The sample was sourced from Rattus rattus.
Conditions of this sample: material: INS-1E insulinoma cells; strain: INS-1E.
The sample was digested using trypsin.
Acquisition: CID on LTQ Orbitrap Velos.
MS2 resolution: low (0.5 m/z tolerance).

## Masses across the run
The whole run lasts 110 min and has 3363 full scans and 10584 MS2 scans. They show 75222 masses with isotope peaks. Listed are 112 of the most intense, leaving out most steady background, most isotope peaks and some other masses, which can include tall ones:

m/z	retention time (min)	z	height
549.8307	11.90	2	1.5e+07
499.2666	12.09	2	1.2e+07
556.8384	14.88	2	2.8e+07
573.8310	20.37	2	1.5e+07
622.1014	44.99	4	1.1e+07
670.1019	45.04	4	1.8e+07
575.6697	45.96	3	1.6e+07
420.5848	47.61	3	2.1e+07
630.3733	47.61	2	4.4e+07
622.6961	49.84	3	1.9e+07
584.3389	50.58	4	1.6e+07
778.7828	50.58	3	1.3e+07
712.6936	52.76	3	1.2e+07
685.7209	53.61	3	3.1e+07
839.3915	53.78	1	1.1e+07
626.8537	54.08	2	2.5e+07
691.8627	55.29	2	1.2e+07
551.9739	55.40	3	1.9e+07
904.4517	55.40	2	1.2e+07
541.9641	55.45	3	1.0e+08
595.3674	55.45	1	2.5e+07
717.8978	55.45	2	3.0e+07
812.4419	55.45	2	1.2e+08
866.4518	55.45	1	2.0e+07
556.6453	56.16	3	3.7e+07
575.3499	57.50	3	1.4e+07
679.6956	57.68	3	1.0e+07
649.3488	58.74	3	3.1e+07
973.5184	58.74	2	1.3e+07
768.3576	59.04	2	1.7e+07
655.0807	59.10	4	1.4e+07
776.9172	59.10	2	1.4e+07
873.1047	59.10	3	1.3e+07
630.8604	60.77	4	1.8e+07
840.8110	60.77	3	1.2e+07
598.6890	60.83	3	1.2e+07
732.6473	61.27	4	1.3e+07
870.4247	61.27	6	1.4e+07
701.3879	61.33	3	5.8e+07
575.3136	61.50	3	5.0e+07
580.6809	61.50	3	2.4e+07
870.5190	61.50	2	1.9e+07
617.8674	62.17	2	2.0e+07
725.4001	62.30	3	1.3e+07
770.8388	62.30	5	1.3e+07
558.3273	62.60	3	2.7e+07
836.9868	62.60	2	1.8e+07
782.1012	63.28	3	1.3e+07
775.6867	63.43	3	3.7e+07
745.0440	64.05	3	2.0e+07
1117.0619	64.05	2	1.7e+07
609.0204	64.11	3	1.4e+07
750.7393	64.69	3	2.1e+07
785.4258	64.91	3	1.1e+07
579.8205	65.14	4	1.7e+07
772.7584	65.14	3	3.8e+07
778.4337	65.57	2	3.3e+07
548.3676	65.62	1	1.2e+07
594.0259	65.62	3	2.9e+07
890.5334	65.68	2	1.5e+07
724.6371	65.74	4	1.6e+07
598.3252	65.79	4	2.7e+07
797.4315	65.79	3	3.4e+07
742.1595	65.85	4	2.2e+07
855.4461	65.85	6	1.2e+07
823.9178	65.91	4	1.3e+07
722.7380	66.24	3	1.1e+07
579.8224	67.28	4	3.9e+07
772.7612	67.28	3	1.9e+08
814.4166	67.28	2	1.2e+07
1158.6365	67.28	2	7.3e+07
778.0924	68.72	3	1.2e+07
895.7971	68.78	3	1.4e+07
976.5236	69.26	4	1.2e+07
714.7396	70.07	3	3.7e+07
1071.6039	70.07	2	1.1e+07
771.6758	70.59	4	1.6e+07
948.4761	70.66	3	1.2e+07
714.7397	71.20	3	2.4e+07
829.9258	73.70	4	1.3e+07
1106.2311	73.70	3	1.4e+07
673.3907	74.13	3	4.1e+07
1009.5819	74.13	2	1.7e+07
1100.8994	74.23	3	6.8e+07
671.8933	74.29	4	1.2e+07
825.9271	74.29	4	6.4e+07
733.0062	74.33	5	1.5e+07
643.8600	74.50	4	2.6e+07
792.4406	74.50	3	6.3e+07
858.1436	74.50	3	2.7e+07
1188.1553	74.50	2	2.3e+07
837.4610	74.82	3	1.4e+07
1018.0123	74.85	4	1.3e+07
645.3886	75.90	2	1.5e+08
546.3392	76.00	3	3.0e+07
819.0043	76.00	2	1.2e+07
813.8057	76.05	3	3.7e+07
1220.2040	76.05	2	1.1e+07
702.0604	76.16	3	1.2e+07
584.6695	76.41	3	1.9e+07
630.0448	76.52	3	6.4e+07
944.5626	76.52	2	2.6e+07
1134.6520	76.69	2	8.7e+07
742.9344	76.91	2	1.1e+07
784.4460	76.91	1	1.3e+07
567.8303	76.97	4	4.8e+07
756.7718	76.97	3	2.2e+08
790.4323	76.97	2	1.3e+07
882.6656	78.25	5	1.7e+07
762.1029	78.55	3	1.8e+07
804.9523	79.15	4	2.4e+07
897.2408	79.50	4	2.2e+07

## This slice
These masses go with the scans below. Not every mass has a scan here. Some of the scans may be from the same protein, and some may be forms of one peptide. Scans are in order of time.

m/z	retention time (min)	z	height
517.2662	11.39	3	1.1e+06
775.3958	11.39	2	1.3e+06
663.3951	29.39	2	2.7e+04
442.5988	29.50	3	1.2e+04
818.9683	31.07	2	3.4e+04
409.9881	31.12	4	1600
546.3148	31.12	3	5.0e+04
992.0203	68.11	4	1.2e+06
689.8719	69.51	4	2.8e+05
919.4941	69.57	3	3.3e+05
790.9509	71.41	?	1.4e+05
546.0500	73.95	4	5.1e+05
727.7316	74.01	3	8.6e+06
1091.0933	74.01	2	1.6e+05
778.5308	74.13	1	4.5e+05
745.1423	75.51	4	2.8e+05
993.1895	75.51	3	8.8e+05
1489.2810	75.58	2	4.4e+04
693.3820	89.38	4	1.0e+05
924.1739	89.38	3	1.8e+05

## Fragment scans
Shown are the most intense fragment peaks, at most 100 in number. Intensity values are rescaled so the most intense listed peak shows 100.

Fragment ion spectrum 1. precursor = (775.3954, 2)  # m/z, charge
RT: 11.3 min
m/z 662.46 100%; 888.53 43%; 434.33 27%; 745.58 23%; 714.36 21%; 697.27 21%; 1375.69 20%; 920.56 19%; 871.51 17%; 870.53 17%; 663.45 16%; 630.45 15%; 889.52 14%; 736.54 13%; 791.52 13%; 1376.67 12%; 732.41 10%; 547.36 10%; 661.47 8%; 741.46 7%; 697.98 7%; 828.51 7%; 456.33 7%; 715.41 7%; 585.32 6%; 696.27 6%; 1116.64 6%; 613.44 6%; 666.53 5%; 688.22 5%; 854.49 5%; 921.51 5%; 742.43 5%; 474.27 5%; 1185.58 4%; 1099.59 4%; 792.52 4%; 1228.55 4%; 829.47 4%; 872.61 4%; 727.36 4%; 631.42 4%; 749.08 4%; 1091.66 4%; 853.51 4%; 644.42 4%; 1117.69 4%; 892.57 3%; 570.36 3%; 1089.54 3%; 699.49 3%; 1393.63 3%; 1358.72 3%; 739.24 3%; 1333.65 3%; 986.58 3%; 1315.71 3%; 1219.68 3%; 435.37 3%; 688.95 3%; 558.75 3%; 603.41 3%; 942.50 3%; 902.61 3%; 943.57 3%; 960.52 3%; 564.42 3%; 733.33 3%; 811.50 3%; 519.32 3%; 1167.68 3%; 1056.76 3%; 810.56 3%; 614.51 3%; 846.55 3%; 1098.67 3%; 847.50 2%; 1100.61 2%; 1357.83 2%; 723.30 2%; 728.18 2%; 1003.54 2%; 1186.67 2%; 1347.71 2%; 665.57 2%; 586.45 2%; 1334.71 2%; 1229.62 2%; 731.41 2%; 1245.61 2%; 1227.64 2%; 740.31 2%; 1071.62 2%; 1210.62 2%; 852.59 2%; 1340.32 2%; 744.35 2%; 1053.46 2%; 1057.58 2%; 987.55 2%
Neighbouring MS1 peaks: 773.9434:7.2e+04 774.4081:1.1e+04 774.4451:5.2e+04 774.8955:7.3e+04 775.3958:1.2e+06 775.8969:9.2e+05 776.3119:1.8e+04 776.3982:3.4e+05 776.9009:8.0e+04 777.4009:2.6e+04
Peak labels:
| m/z | ion |
|---|---|
| 434.33 | b1+ |
| 435.37 | b1+ isotope |
| 547.36 | b2+ |
| 613.44 | y5-NH3+ |
| 614.51 | y5-NH3+ isotope |
| 630.45 | y5+ |
| 631.42 | y5+ isotope |
| 644.42 | b3-H2O+ |
| 662.46 | b3+ |
| 663.45 | b3+ isotope |
| 741.46 | y6-H2O+ |
| 791.52 | b4+ |
| 792.52 | b4+ isotope |
| 870.53 | y7-H2O+ |
| 871.51 | y7-NH3+ |
| 872.61 | y7-NH3+ isotope |
| 888.53 | y7+ |
| 889.52 | y7+ isotope |
| 892.57 | a5+ |
| 902.61 | b5-H2O+ |
| 920.56 | b5+ |
| 921.51 | b5+ isotope |
| 1003.54 | y8+ |
| 1091.66 | b7+ |
| 1098.67 | y9-H2O+ |
| 1099.59 | y9-NH3+ |
| 1100.61 | y9-NH3+ isotope |
| 1116.64 | y9+ |
| 1117.69 | y9+ isotope |
| 1219.68 | b8+ |
| 1357.83 | b9-H2O+ |
| 1358.72 | b9-NH3+ |
| 1375.69 | b9+ |
| 1376.67 | b9+ isotope |
Suggested sequence: (itraq8)-ELDEEGNQRR
Assignment confidence: 99%
From: Rho-associated protein kinase 1 (Rock1, Q63644, Rattus norvegicus)

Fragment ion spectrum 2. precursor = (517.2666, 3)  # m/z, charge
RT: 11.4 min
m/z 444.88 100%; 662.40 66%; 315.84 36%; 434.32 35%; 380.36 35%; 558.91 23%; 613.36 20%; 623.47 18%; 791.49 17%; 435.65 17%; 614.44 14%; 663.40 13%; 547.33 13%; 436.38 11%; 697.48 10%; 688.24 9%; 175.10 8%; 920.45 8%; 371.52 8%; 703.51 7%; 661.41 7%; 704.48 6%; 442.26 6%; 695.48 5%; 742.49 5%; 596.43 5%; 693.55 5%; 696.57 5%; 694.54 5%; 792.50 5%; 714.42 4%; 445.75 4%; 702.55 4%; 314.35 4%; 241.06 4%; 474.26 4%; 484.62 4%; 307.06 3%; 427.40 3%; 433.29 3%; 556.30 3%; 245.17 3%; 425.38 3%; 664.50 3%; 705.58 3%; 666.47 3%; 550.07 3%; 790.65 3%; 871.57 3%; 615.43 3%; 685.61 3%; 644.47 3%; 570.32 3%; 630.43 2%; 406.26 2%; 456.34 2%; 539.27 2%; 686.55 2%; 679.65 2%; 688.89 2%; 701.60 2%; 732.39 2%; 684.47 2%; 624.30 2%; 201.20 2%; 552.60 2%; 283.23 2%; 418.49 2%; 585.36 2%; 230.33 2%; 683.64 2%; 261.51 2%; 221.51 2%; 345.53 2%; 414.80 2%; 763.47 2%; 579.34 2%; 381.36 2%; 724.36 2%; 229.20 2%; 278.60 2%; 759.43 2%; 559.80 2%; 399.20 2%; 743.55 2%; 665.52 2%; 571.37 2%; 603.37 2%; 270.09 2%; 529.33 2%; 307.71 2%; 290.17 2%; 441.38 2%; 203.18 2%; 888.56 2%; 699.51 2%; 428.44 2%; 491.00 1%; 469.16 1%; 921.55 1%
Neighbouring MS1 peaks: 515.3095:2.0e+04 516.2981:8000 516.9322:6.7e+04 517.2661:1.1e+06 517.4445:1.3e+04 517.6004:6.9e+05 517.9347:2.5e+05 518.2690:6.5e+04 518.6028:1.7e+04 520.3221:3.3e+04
Same neutral mass as scan 1, at another charge and at about the same time. Shared peaks include scan 1's b1+, b2+, b3+, b4+, b5+ and y5+.
Peak labels:
| m/z | ion |
|---|---|
| 175.10 | y1+ |
| 315.84 | y5++ |
| 380.36 | y6++ |
| 406.26 | a1+ |
| 434.32 | b1+ |
| 435.65 | y7-H2O++ |
| 442.26 | y3-NH3+ |
| 444.88 | y7++ |
| 547.33 | b2+ |
| 556.30 | y4-NH3+ |
| 558.91 | y9++ |
| 613.36 | y5-NH3+ |
| 630.43 | y5+ |
| 662.40 | b3+ |
| 663.40 | b3+ isotope |
| 688.24 | b9++ |
| 759.43 | y6+ |
| 791.49 | b4+ |
| 792.50 | b4+ isotope |
| 920.45 | b5+ |
| 921.55 | b5+ isotope |
Suggested sequence: (itraq8)-ELDEEGNQRR
Assignment confidence: 99%
From: Rho-associated protein kinase 1 (Rock1, Q63644, Rattus norvegicus)

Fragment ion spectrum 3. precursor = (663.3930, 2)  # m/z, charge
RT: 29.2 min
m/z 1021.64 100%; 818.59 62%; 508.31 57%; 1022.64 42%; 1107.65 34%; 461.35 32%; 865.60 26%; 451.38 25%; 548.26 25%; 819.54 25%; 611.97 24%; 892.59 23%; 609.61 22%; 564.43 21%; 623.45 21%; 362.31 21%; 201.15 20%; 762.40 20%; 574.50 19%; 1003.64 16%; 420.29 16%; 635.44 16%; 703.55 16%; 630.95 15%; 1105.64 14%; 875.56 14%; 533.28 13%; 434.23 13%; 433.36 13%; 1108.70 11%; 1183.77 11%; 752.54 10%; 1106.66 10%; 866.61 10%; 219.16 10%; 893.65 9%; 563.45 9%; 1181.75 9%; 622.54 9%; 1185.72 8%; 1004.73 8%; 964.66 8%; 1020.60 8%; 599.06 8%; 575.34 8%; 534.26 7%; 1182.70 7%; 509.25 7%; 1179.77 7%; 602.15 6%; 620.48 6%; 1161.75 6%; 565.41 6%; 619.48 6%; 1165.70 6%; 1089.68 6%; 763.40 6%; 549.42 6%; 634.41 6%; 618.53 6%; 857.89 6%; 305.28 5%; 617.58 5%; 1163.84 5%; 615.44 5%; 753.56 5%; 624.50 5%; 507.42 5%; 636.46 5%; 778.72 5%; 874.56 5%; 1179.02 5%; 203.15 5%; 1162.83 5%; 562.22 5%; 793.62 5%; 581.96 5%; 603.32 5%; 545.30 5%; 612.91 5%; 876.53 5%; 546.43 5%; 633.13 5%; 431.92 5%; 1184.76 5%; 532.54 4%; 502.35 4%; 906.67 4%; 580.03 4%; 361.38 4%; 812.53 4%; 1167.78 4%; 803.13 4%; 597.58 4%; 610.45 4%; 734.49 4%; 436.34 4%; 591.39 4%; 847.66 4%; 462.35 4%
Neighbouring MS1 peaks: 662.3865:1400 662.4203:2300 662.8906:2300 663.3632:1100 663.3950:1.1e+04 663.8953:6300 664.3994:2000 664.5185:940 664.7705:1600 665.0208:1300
Peak labels:
| m/z | ion |
|---|---|
| 362.31 | b1+ |
| 433.36 | a2+ or y1-H2O+ |
| 451.38 | y1+ |
| 461.35 | b2+ |
| 462.35 | b2+ isotope |
| 508.31 | y2+ |
| 509.25 | y2+ isotope |
| 574.50 | b3+ |
| 575.34 | b3+ isotope |
| 623.45 | y3+ |
| 624.50 | y3+ isotope |
| 703.55 | b4+ |
| 734.49 | y4-H2O+ |
| 752.54 | y4+ |
| 753.56 | y4+ isotope |
| 818.59 | b5+ |
| 819.54 | b5+ isotope |
| 865.60 | y5+ |
| 866.61 | y5+ isotope |
| 875.56 | b6+ |
| 876.53 | b6+ isotope |
| 964.66 | y6+ |
Suggested sequence: (itraq8)-GVLEDGK(itraq8)
Assignment confidence: 90%
From: Disks large-associated protein 4 (Dlgap4, P97839, Rattus norvegicus)

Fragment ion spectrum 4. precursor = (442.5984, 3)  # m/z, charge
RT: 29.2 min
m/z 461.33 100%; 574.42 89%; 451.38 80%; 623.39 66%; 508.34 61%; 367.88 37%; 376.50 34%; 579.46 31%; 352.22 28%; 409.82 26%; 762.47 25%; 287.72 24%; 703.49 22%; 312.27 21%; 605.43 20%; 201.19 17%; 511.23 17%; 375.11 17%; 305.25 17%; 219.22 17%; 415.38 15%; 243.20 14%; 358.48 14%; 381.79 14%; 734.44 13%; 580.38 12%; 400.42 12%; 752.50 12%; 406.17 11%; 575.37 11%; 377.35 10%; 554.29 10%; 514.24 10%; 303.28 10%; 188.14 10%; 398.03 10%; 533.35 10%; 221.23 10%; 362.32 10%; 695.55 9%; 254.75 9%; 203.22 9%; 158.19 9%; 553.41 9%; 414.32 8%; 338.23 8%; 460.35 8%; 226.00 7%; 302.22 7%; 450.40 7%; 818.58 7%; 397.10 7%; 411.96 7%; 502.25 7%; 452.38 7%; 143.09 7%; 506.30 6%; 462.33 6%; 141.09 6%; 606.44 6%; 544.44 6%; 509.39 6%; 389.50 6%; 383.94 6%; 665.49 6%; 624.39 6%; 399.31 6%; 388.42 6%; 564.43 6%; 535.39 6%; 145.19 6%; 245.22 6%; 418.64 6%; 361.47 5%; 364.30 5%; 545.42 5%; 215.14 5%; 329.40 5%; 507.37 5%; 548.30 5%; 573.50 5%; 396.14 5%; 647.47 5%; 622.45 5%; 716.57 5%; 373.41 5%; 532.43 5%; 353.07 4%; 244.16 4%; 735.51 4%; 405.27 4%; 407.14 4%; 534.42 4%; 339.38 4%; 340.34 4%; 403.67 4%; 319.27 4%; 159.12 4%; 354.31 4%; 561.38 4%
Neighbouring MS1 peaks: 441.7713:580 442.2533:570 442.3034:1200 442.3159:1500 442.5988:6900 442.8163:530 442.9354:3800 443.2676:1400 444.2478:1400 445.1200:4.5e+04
Same neutral mass as scan 3, in a different charge state and at about the same time. Recurring here: that scan's b1+, b2+, b3+, b4+, y1+, y2+, y3+ and y4+.
Peak labels:
| m/z | ion |
|---|---|
| 254.75 | y2++ |
| 312.27 | y3++ |
| 352.22 | b4++ |
| 362.32 | b1+ |
| 367.88 | y4-H2O++ |
| 376.50 | y4++ |
| 409.82 | b5++ |
| 451.38 | y1+ |
| 452.38 | y1+ isotope |
| 461.33 | b2+ |
| 462.33 | b2+ isotope |
| 508.34 | y2+ |
| 509.39 | y2+ isotope |
| 574.42 | b3+ |
| 575.37 | b3+ isotope |
| 623.39 | y3+ |
| 624.39 | y3+ isotope |
| 703.49 | b4+ |
| 734.44 | y4-H2O+ |
| 735.51 | y4-H2O+ isotope |
| 752.50 | y4+ |
Suggested sequence: (itraq8)-GVLEDGK(itraq8)
Assignment confidence: 98%
From: Disks large-associated protein 4 (Dlgap4, P97839, Rattus norvegicus)

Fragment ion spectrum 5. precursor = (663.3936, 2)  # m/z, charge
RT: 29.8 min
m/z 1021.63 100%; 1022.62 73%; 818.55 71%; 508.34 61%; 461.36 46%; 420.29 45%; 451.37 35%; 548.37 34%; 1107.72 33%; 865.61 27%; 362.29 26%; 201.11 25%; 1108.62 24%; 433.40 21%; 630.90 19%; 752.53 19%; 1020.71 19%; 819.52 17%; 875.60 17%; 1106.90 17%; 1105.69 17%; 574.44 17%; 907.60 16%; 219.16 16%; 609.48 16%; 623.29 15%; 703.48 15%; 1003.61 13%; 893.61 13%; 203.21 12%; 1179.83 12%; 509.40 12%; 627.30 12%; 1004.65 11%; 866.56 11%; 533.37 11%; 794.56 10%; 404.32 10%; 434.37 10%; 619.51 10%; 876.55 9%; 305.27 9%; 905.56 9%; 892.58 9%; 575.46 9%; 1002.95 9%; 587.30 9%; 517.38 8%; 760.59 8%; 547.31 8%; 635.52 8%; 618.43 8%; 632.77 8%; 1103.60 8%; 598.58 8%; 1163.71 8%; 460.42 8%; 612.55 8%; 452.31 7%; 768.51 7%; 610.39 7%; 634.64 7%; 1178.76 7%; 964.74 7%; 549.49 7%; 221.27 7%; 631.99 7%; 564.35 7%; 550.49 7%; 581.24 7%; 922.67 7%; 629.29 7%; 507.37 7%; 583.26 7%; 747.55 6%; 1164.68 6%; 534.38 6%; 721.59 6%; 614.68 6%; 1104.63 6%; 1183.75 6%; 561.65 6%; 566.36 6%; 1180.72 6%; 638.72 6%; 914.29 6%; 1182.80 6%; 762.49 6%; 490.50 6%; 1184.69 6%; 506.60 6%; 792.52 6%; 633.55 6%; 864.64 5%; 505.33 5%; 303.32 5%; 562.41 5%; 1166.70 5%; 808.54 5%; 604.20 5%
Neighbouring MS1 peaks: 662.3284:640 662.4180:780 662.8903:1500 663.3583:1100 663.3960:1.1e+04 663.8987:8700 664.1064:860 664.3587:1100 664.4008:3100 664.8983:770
Same neutral mass as scan 4, at another charge. Shared peaks include that scan's b1+, b2+, b3+, b4+, y1+, y2+, y3+ and y4+.
Peak labels:
| m/z | ion |
|---|---|
| 362.29 | b1+ |
| 433.40 | a2+ or y1-H2O+ |
| 451.37 | y1+ |
| 452.31 | y1+ isotope |
| 461.36 | b2+ |
| 508.34 | y2+ |
| 509.40 | y2+ isotope |
| 574.44 | b3+ |
| 623.29 | y3+ |
| 703.48 | b4+ |
| 752.53 | y4+ |
| 818.55 | b5+ |
| 819.52 | b5+ isotope |
| 865.61 | y5+ |
| 866.56 | y5+ isotope |
| 875.60 | b6+ |
| 876.55 | b6+ isotope |
| 964.74 | y6+ |
Suggested sequence: (itraq8)-GVLEDGK(itraq8)
Assignment confidence: 99%
From: Disks large-associated protein 4 (Dlgap4, P97839, Rattus norvegicus)

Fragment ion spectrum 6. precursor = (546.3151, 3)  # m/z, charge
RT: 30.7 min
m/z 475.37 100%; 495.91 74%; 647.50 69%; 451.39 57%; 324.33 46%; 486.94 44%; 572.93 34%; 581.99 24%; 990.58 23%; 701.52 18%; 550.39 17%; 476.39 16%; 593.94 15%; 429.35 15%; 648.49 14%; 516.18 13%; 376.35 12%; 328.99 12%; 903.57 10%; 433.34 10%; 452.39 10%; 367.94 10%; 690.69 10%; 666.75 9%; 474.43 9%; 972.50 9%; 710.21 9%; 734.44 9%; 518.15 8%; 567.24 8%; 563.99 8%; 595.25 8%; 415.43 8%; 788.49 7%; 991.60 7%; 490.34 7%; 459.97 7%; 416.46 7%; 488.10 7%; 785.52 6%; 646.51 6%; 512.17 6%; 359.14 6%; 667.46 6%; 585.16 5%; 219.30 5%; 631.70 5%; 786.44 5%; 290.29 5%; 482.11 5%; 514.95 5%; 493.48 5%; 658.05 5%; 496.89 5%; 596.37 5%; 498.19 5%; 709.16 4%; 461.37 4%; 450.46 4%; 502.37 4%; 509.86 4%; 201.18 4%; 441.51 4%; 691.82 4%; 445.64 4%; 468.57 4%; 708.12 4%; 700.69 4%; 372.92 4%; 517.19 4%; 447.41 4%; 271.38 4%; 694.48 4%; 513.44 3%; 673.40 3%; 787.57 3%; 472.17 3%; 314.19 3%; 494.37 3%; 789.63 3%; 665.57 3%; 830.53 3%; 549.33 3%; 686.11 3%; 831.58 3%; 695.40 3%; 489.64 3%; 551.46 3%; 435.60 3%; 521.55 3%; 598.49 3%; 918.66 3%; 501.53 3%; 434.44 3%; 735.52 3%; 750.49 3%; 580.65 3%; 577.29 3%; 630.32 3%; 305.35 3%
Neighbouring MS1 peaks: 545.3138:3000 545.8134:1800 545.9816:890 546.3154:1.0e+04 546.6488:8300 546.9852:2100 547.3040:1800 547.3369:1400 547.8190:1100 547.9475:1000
Peak labels:
| m/z | ion |
|---|---|
| 324.33 | y3++ |
| 367.94 | y4++ |
| 376.35 | b1+ |
| 433.34 | y1-H2O+ |
| 447.41 | a2+ |
| 451.39 | y1+ |
| 475.37 | b2+ |
| 476.39 | b2+ isotope |
| 486.94 | b7-H2O++ |
| 495.91 | b7++ |
| 550.39 | y2+ |
| 551.46 | y2+ isotope |
| 572.93 | y8-H2O++ |
| 581.99 | y8++ |
| 593.94 | b9++ |
| 647.50 | y3+ |
| 648.49 | y3+ isotope |
| 701.52 | b4+ |
| 734.44 | y4+ |
| 735.52 | y4+ isotope |
| 788.49 | b5+ |
| 789.63 | b5+ isotope |
| 903.57 | b6+ |
| 990.58 | b7+ |
| 991.60 | b7+ isotope |
Suggested sequence: (itraq8)-AVPESDSPVK(itraq8)
Assignment confidence: 99%
From: DNA ligase (Lig1, A0A8J8XFV7, Rattus norvegicus)

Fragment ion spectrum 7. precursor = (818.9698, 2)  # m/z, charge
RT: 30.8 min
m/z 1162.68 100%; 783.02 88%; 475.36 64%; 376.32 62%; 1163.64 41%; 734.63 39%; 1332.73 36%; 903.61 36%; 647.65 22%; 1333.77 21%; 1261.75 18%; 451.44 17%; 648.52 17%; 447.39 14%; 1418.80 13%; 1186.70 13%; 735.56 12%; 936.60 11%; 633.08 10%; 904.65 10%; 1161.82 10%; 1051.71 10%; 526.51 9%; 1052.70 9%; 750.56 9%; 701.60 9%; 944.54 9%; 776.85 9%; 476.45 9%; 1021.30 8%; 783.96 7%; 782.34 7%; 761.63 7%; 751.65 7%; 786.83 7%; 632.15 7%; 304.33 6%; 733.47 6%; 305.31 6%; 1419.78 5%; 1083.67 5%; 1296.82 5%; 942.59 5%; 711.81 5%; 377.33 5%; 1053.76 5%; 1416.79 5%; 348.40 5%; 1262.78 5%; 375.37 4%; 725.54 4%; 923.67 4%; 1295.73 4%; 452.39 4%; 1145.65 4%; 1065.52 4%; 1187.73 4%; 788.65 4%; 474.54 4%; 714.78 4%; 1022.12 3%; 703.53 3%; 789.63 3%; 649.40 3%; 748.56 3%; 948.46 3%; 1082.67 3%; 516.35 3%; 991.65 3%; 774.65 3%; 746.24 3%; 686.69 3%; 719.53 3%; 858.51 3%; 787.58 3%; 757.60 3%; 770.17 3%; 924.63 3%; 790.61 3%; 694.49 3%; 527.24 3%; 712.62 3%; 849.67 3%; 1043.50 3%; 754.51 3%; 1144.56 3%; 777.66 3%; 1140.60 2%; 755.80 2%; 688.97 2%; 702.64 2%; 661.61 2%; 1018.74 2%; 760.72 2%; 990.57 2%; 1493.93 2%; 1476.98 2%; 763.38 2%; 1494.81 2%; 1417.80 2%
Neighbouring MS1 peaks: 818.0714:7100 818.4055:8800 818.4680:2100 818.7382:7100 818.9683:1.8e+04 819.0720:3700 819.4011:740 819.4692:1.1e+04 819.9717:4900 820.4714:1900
The same neutral mass as scan 6, in a different charge state and at about the same time. Shared peaks include that scan's b2+, b4+, b5+, b6+, b7+, y1+, y3+ and y4+.
Peak labels:
| m/z | ion |
|---|---|
| 348.40 | a1+ |
| 376.32 | b1+ |
| 377.33 | b1+ isotope |
| 447.39 | a2+ |
| 451.44 | y1+ |
| 452.39 | y1+ isotope |
| 475.36 | b2+ |
| 476.45 | b2+ isotope |
| 647.65 | y3+ |
| 701.60 | b4+ |
| 702.64 | b4+ isotope |
| 734.63 | y4+ |
| 735.56 | y4+ isotope |
| 788.65 | b5+ |
| 903.61 | b6+ |
| 904.65 | b6+ isotope |
| 936.60 | y6+ |
| 990.57 | b7+ |
| 1145.65 | y8-NH3+ |
| 1162.68 | y8+ |
| 1163.64 | y8+ isotope |
| 1186.70 | b9+ |
| 1187.73 | b9+ isotope |
| 1261.75 | y9+ |
| 1262.78 | y9+ isotope |
Suggested sequence: (itraq8)-AVPESDSPVK(itraq8)
Assignment confidence: 99%
From: DNA ligase (Lig1, A0A8J8XFV7, Rattus norvegicus)

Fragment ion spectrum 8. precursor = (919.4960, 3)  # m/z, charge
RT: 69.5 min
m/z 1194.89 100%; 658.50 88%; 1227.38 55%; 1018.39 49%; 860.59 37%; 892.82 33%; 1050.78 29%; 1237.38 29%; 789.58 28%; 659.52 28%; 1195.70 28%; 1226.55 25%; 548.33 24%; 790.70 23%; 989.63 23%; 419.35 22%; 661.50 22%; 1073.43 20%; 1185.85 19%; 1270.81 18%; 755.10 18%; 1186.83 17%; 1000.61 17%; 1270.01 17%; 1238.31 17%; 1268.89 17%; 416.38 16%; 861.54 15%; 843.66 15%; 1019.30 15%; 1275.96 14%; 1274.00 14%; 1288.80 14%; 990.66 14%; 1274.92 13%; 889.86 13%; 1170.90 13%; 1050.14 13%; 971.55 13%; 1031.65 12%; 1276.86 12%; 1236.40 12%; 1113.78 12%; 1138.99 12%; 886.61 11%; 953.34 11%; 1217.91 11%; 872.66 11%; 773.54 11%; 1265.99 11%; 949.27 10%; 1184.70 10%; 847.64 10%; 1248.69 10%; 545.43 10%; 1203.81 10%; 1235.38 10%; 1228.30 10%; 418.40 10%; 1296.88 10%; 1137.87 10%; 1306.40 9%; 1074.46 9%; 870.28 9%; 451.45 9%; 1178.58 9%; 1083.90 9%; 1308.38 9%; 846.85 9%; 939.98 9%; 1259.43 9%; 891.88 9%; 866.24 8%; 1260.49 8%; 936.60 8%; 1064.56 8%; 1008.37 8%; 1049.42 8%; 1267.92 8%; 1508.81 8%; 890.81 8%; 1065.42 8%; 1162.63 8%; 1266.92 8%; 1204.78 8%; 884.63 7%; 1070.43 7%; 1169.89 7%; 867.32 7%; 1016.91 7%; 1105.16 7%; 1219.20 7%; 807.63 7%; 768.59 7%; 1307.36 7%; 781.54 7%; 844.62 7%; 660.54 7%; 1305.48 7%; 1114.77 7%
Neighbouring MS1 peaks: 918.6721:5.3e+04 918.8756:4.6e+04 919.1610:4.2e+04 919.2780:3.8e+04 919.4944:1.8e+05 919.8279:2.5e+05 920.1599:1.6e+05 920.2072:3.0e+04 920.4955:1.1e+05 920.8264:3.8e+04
Peak labels:
| m/z | ion |
|---|---|
| 416.38 | y3+ |
| 419.35 | b1+ |
| 545.43 | y4+ |
| 548.33 | b2+ |
| 658.50 | y5+ |
| 659.52 | y5+ isotope |
| 661.50 | b3+ |
| 755.10 | y10++ |
| 773.54 | y6+ |
| 781.54 | y11-H2O++ |
| 789.58 | b4+ |
| 860.59 | y7+ |
| 861.54 | y7+ isotope |
| 884.63 | b10++ |
| 936.60 | b5+ |
| 949.27 | b11++ |
| 971.55 | y8-H2O+ |
| 989.63 | y8+ |
| 990.66 | y8+ isotope |
| 1050.14 | b13++ |
| 1064.56 | b6+ |
| 1105.16 | y16++ |
| 1169.89 | y17++ |
| 1235.38 | b16++ |
| 1248.69 | b8+ |
Suggested sequence: (itraq8)-NELQM(ox)QLASK(itraq8)ESDIEQLR
Assignment confidence: 99%
From: Rho-associated protein kinase 1 (Rock1, Q63644, Rattus norvegicus)

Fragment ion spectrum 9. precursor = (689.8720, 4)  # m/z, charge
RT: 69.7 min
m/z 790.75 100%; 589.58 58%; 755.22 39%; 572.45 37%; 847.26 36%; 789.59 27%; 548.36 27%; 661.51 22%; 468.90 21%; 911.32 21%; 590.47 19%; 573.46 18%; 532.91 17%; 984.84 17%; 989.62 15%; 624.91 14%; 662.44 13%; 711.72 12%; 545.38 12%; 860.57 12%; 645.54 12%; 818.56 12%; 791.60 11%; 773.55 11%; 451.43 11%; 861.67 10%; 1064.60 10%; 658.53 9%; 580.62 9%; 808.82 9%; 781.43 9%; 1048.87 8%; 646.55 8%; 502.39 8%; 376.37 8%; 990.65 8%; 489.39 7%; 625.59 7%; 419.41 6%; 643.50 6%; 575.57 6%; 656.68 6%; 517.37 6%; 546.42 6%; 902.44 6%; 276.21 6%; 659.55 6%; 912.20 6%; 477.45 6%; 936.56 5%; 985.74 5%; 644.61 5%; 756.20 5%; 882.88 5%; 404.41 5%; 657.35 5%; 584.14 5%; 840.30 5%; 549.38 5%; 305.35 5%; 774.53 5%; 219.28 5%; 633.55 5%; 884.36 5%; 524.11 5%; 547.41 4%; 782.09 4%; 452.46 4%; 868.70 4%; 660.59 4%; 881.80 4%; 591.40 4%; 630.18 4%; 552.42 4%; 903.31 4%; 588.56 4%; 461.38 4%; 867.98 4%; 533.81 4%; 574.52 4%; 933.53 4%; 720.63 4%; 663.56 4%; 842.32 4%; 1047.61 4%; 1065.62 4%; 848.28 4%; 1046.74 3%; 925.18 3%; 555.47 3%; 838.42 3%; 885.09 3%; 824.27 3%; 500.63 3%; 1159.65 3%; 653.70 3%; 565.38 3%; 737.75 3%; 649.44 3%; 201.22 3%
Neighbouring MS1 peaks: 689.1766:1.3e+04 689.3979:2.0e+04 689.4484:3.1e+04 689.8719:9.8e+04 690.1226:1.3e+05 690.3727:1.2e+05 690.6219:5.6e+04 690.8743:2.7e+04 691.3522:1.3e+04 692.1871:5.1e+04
Same neutral mass as scan 8, at another charge and at about the same time. Shared peaks include scan 8's b5+, b6+, y4+, y5+, y6+, y7+, y8+ and y10++.
Peak labels:
| m/z | ion |
|---|---|
| 419.41 | b1+ |
| 468.90 | b5++ or y9-H2O+++ |
| 532.91 | b6++ |
| 545.38 | y4+ |
| 546.42 | y4+ isotope |
| 548.36 | b2+ |
| 549.38 | b2+ isotope |
| 589.58 | b7++ |
| 624.91 | b8++ |
| 633.55 | a3+ |
| 643.50 | b3-H2O+ |
| 658.53 | y5+ |
| 661.51 | b3+ |
| 711.72 | y9++ |
| 755.22 | y10++ |
| 773.55 | y6+ |
| 774.53 | y6+ isotope |
| 789.59 | b4+ |
| 790.75 | y11++ |
| 847.26 | y12++ |
| 860.57 | y7+ |
| 911.32 | y13++ |
| 936.56 | b5+ |
| 984.84 | y14++ |
| 989.62 | y8+ |
| 990.65 | y8+ isotope |
| 1047.61 | b6-NH3+ |
| 1048.87 | y15++ |
| 1064.60 | b6+ |
| 1065.62 | b6+ isotope |
Suggested sequence: (itraq8)-NELQM(ox)QLASK(itraq8)ESDIEQLR
Assignment confidence: 99%
From: Rho-associated protein kinase 1 (Rock1, Q63644, Rattus norvegicus)

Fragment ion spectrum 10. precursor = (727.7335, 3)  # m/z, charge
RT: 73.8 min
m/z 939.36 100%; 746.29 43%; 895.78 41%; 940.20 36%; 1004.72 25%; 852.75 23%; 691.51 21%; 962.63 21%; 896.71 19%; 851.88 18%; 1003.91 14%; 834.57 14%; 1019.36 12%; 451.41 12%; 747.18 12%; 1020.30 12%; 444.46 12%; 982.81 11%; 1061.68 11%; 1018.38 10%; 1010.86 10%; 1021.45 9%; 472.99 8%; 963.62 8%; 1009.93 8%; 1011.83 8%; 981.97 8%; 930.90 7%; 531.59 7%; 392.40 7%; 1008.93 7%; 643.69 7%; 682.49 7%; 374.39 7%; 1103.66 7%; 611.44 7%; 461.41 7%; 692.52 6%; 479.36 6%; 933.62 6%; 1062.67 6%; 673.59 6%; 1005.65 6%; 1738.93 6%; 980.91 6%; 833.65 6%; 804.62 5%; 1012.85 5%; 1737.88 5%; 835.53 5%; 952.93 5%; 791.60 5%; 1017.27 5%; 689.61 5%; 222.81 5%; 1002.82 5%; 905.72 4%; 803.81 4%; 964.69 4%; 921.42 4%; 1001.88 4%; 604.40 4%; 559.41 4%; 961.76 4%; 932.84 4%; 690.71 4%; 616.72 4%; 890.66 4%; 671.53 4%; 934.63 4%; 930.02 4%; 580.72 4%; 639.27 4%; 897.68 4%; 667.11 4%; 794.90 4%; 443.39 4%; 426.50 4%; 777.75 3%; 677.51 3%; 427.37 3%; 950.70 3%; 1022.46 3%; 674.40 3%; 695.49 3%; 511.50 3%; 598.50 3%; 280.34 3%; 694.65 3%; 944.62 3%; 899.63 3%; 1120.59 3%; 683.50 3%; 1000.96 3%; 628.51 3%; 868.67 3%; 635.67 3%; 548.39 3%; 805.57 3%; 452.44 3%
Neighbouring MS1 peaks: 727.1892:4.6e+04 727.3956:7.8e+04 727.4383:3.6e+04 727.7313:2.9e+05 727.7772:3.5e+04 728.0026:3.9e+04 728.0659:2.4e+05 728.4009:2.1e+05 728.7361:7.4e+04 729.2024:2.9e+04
Peak labels:
| m/z | ion |
|---|---|
| 222.81 | y3++ |
| 392.40 | b1+ |
| 444.46 | y3+ |
| 451.41 | a2+ |
| 461.41 | b2-H2O+ |
| 479.36 | b2+ |
| 511.50 | y8++ |
| 531.59 | b8++ |
| 548.39 | a3+ |
| 559.41 | y4+ |
| 689.61 | y12++ |
| 691.51 | b4+ |
| 692.52 | b4+ isotope |
| 746.29 | y13++ |
| 804.62 | b5+ |
| 805.57 | b5+ isotope |
| 834.57 | y6-NH3+ |
| 835.53 | y6-NH3+ isotope |
| 851.88 | y15++ |
| 895.78 | y16++ |
| 905.72 | b6+ |
| 933.62 | y7-NH3+ |
| 944.62 | b7-H2O+ |
| 950.70 | y7+ |
| 962.63 | b7+ |
| 963.62 | b7+ isotope |
| 1003.91 | b16++ |
| 1061.68 | b8+ |
| 1062.67 | b8+ isotope |
| 1103.66 | y9-NH3+ |
Suggested sequence: (itraq8)-SSPDLTGVVAVYEDLRR
Assignment confidence: 99%
From: Target of myb1 homolog (Chicken), isoform CRA_a (Tom1, A6JY95, Rattus norvegicus)

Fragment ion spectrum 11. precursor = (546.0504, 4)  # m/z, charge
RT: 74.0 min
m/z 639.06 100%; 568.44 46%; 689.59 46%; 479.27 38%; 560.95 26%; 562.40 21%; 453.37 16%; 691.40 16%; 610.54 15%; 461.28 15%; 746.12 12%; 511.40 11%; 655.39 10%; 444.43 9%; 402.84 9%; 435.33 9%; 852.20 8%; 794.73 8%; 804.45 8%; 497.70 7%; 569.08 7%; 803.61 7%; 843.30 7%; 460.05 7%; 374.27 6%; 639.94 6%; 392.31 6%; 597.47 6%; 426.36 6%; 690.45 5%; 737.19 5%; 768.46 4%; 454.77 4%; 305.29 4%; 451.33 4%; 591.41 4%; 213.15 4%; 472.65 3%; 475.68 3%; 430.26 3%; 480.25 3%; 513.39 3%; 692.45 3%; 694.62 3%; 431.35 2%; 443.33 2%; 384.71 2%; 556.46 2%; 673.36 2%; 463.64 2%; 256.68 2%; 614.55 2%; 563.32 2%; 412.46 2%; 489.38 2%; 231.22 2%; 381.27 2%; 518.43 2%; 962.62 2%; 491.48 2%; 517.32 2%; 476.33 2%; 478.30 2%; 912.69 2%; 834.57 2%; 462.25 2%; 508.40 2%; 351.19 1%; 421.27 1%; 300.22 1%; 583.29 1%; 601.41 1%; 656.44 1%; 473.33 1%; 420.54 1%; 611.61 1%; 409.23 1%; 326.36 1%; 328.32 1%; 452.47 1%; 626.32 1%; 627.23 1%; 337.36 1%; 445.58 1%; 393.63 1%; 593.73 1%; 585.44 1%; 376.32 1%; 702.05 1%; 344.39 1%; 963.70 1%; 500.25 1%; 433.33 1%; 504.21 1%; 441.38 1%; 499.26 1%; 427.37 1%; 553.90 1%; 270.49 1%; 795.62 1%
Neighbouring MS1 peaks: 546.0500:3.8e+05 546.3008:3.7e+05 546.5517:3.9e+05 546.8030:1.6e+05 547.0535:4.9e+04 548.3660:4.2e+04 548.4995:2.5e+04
Same neutral mass as scan 10, at another charge and at about the same time. Shared peaks include that scan's b2+, b4+, b5+, y3+, y8++, y12++, y13++ and y15++.
Peak labels:
| m/z | ion |
|---|---|
| 392.31 | b1+ |
| 402.84 | b5++ |
| 444.43 | y3+ |
| 445.58 | y3+ isotope |
| 451.33 | a2+ |
| 453.37 | b6++ |
| 461.28 | b2-H2O+ |
| 462.25 | b2-H2O+ isotope |
| 479.27 | b2+ |
| 480.25 | b2+ isotope |
| 511.40 | y8++ |
| 560.95 | y9++ |
| 568.44 | y15+++ |
| 610.54 | y10++ |
| 639.06 | y11++ |
| 673.36 | b4-H2O+ |
| 689.59 | y12++ |
| 691.40 | b4+ |
| 692.45 | b4+ isotope |
| 746.12 | y13++ |
| 804.45 | b5+ |
| 852.20 | y15++ |
Suggested sequence: (itraq8)-SSPDLTGVVAVYEDLRR
Assignment confidence: 99%
From: Target of myb1 homolog (Chicken), isoform CRA_a (Tom1, A6JY95, Rattus norvegicus)

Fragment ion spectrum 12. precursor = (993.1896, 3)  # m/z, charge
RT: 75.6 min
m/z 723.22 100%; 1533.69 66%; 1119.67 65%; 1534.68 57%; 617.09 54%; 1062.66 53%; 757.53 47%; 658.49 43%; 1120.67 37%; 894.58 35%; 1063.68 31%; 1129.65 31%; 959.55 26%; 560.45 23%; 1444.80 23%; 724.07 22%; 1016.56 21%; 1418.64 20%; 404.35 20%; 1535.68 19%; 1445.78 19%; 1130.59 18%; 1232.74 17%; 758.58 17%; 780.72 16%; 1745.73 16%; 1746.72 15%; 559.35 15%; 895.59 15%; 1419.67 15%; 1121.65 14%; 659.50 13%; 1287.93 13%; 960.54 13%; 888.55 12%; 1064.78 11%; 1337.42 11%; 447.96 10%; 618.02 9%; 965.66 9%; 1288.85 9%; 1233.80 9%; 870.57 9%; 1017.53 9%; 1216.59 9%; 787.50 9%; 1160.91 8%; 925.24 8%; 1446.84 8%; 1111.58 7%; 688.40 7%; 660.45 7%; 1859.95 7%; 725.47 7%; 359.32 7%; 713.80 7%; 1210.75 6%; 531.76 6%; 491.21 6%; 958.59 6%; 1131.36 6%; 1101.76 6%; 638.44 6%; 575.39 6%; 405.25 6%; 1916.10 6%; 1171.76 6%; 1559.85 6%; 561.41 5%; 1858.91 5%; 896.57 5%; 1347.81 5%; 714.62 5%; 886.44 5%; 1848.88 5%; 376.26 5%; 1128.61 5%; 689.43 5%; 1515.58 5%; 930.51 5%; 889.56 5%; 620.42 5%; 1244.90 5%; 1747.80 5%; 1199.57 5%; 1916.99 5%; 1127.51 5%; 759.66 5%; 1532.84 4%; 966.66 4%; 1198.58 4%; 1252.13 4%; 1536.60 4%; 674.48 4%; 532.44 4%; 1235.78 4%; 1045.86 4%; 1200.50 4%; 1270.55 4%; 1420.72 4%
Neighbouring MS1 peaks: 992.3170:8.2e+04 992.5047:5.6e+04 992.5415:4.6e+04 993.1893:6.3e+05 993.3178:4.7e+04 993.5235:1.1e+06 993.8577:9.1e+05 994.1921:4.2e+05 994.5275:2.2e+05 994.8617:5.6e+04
Peak labels:
| m/z | ion |
|---|---|
| 359.32 | y3+ |
| 376.26 | a1+ |
| 404.35 | b1+ |
| 405.25 | b1+ isotope |
| 447.96 | y8++ |
| 491.21 | b2+ |
| 559.35 | y5+ |
| 560.45 | y11++ |
| 617.09 | y12++ or y18+++ |
| 620.42 | b3-H2O+ |
| 638.44 | b3+ |
| 658.49 | y6+ |
| 659.50 | y6+ isotope |
| 674.48 | y13++ |
| 723.22 | y14++ |
| 725.47 | b4+ |
| 757.53 | y7+ |
| 758.58 | y7+ isotope |
| 780.72 | y15++ or y23+++ |
| 870.57 | b5-H2O+ |
| 888.55 | b5+ |
| 889.56 | b5+ isotope |
| 894.58 | y8+ |
| 895.59 | y8+ isotope |
| 925.24 | y18++ |
| 958.59 | b16++ |
| 959.55 | b6+ |
| 960.54 | b6+ isotope |
| 965.66 | y9+ |
| 966.66 | y9+ isotope |
| 1016.56 | b7+ |
| 1017.53 | b7+ isotope |
| 1062.66 | y10+ |
| 1063.68 | y10+ isotope |
| 1119.67 | y11+ |
| 1120.67 | y11+ isotope |
| 1129.65 | b8+ |
| 1130.59 | b8+ isotope |
| 1160.91 | b20++ |
| 1198.58 | b9-H2O+ |
| 1216.59 | b9+ |
| 1232.74 | y12+ |
| 1233.80 | y12+ isotope |
| 1287.93 | y25++ |
| 1347.81 | y13+ |
| 1418.64 | b11+ |
| 1419.67 | b11+ isotope |
| 1444.80 | y14+ |
| 1445.78 | y14+ isotope |
| 1533.69 | b12+ |
| 1534.68 | b12+ isotope |
| 1559.85 | y15+ |
| 1745.73 | b14+ |
| 1746.72 | b14+ isotope |
| 1848.88 | y18+ |
| 1858.91 | b15+ |
| 1859.95 | b15+ isotope |
Suggested sequence: (itraq8)-VSFSYAGLSSDDPDLGPAHVVTVIAR
Assignment confidence: 99%
From: Transmembrane protein 43 (Tmem43, Q5XIP9, Rattus norvegicus)

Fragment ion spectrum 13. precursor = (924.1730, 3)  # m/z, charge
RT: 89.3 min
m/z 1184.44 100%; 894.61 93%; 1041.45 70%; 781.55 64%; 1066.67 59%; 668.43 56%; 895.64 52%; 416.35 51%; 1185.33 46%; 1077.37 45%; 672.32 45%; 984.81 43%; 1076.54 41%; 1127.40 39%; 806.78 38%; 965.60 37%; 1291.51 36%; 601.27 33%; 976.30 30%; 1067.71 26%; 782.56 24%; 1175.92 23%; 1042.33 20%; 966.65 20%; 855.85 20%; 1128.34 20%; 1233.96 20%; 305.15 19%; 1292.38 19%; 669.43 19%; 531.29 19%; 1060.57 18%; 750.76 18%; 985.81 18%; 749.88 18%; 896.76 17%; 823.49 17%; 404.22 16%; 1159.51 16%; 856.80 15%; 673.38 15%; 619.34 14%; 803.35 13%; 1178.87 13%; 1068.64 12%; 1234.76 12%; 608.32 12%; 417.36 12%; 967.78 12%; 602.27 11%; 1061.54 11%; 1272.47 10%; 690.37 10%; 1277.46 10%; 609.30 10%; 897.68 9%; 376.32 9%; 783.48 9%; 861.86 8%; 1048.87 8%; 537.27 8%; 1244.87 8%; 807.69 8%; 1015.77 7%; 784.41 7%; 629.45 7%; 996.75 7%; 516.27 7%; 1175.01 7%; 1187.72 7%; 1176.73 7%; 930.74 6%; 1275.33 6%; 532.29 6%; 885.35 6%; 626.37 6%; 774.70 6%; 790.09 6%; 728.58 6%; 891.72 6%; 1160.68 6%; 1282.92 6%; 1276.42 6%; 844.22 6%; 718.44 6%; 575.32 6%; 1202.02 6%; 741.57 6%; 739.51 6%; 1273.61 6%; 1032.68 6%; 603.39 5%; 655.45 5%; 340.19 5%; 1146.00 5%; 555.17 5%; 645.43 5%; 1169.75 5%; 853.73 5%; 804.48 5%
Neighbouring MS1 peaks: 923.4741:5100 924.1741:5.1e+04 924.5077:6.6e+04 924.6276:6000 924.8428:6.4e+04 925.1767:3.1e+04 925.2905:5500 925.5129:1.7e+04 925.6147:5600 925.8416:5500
Peak labels:
| m/z | ion |
|---|---|
| 305.15 | b2+ |
| 376.32 | a3+ |
| 404.22 | b3+ |
| 416.35 | y4+ |
| 417.36 | y4+ isotope |
| 531.29 | y5+ |
| 532.29 | y5+ isotope |
| 601.27 | b5-H2O+ |
| 619.34 | b5+ |
| 668.43 | y6+ |
| 669.43 | y6+ isotope |
| 672.32 | b6-H2O+ |
| 673.38 | b6-H2O+ isotope |
| 690.37 | b6+ |
| 749.88 | y11++ |
| 781.55 | y7+ |
| 782.56 | y7+ isotope |
| 803.35 | b7+ |
| 804.48 | b7+ isotope |
| 806.78 | y12++ |
| 894.61 | y8+ |
| 895.64 | y8+ isotope |
| 965.60 | y9+ |
| 966.65 | y9+ isotope |
| 984.81 | y15++ |
| 1041.45 | y16++ |
| 1060.57 | b9+ |
| 1061.54 | b9+ isotope |
| 1066.67 | y10+ |
| 1067.71 | y10+ isotope |
| 1076.54 | y17++ |
| 1127.40 | y18++ |
| 1159.51 | b10+ |
| 1160.68 | b10+ isotope |
| 1184.44 | y19++ |
| 1233.96 | y20++ |
| 1291.51 | y21++ |
Suggested sequence: (ac)-M(ox)DVNTALQEVLK(itraq8)TALIHDGLAR
Assignment confidence: 99%
From: Small ribosomal subunit protein eS12 (Rps12, P63324, Rattus norvegicus)

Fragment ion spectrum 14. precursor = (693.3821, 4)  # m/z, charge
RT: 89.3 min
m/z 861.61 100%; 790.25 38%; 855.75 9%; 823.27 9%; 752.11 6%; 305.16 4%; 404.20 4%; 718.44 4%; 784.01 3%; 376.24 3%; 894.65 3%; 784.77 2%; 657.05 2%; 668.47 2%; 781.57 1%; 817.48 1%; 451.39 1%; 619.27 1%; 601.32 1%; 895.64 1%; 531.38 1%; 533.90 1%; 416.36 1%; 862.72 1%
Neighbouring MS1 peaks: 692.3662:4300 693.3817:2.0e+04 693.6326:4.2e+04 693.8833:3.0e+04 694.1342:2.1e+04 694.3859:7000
The same neutral mass as scan 13, at another charge and at about the same time. Shared peaks include scan 13's b2+, b3+, b5+, y4+, y5+, y6+ and y8+.
Peak labels:
| m/z | ion |
|---|---|
| 305.16 | b2+ |
| 376.24 | a3+ |
| 404.20 | b3+ |
| 416.36 | y4+ |
| 531.38 | y5+ |
| 619.27 | b5+ |
| 668.47 | y6+ |
| 718.44 | y17+++ |
| 752.11 | y18+++ |
| 790.25 | y19+++ |
| 823.27 | y20+++ |
| 861.61 | y21+++ |
| 894.65 | y8+ |
| 895.64 | y8+ isotope |
Suggested sequence: (ac)-M(ox)DVNTALQEVLK(itraq8)TALIHDGLAR
Assignment confidence: 99%
From: Small ribosomal subunit protein eS12 (Rps12, P63324, Rattus norvegicus)

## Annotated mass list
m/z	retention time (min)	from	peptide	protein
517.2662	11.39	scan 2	(itraq8)-ELDEEGNQRR	Rock1
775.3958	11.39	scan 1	(itraq8)-ELDEEGNQRR	Rock1
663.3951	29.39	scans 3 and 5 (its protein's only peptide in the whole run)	(itraq8)-GVLEDGK(itraq8)	Dlgap4 (rests on one peptide)
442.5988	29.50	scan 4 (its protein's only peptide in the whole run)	(itraq8)-GVLEDGK(itraq8)	Dlgap4 (rests on one peptide)
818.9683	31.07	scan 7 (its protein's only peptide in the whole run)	(itraq8)-AVPESDSPVK(itraq8)	Lig1 (rests on one peptide)
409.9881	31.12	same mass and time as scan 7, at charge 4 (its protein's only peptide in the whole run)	(itraq8)-AVPESDSPVK(itraq8)	Lig1 (rests on one peptide)
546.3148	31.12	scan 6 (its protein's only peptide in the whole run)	(itraq8)-AVPESDSPVK(itraq8)	Lig1 (rests on one peptide)
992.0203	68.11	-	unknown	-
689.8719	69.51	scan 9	(itraq8)-NELQM(ox)QLASK(itraq8)ESDIEQLR	Rock1
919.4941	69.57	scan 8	(itraq8)-NELQM(ox)QLASK(itraq8)ESDIEQLR	Rock1
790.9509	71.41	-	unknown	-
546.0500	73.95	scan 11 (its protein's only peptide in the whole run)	(itraq8)-SSPDLTGVVAVYEDLRR	Tom1 (rests on one peptide)
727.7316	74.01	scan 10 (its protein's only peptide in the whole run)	(itraq8)-SSPDLTGVVAVYEDLRR	Tom1 (rests on one peptide)
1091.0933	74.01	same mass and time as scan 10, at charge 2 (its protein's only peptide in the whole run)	(itraq8)-SSPDLTGVVAVYEDLRR	Tom1 (rests on one peptide)
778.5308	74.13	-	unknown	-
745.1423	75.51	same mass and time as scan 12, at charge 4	(itraq8)-VSFSYAGLSSDDPDLGPAHVVTVIAR	Tmem43
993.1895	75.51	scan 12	(itraq8)-VSFSYAGLSSDDPDLGPAHVVTVIAR	Tmem43
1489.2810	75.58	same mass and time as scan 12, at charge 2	(itraq8)-VSFSYAGLSSDDPDLGPAHVVTVIAR	Tmem43
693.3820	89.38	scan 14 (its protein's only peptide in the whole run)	(ac)-M(ox)DVNTALQEVLK(itraq8)TALIHDGLAR	Rps12 (rests on one peptide)
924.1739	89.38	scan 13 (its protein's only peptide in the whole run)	(ac)-M(ox)DVNTALQEVLK(itraq8)TALIHDGLAR	Rps12 (rests on one peptide)

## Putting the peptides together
- Scans 1, 2, 8 and 9: 2 peptides of Rho-associated protein kinase 1 (Rock1, Q63644, Rattus norvegicus). These scans cover residues 466-475 and 1074-1091 of its 1369 residues.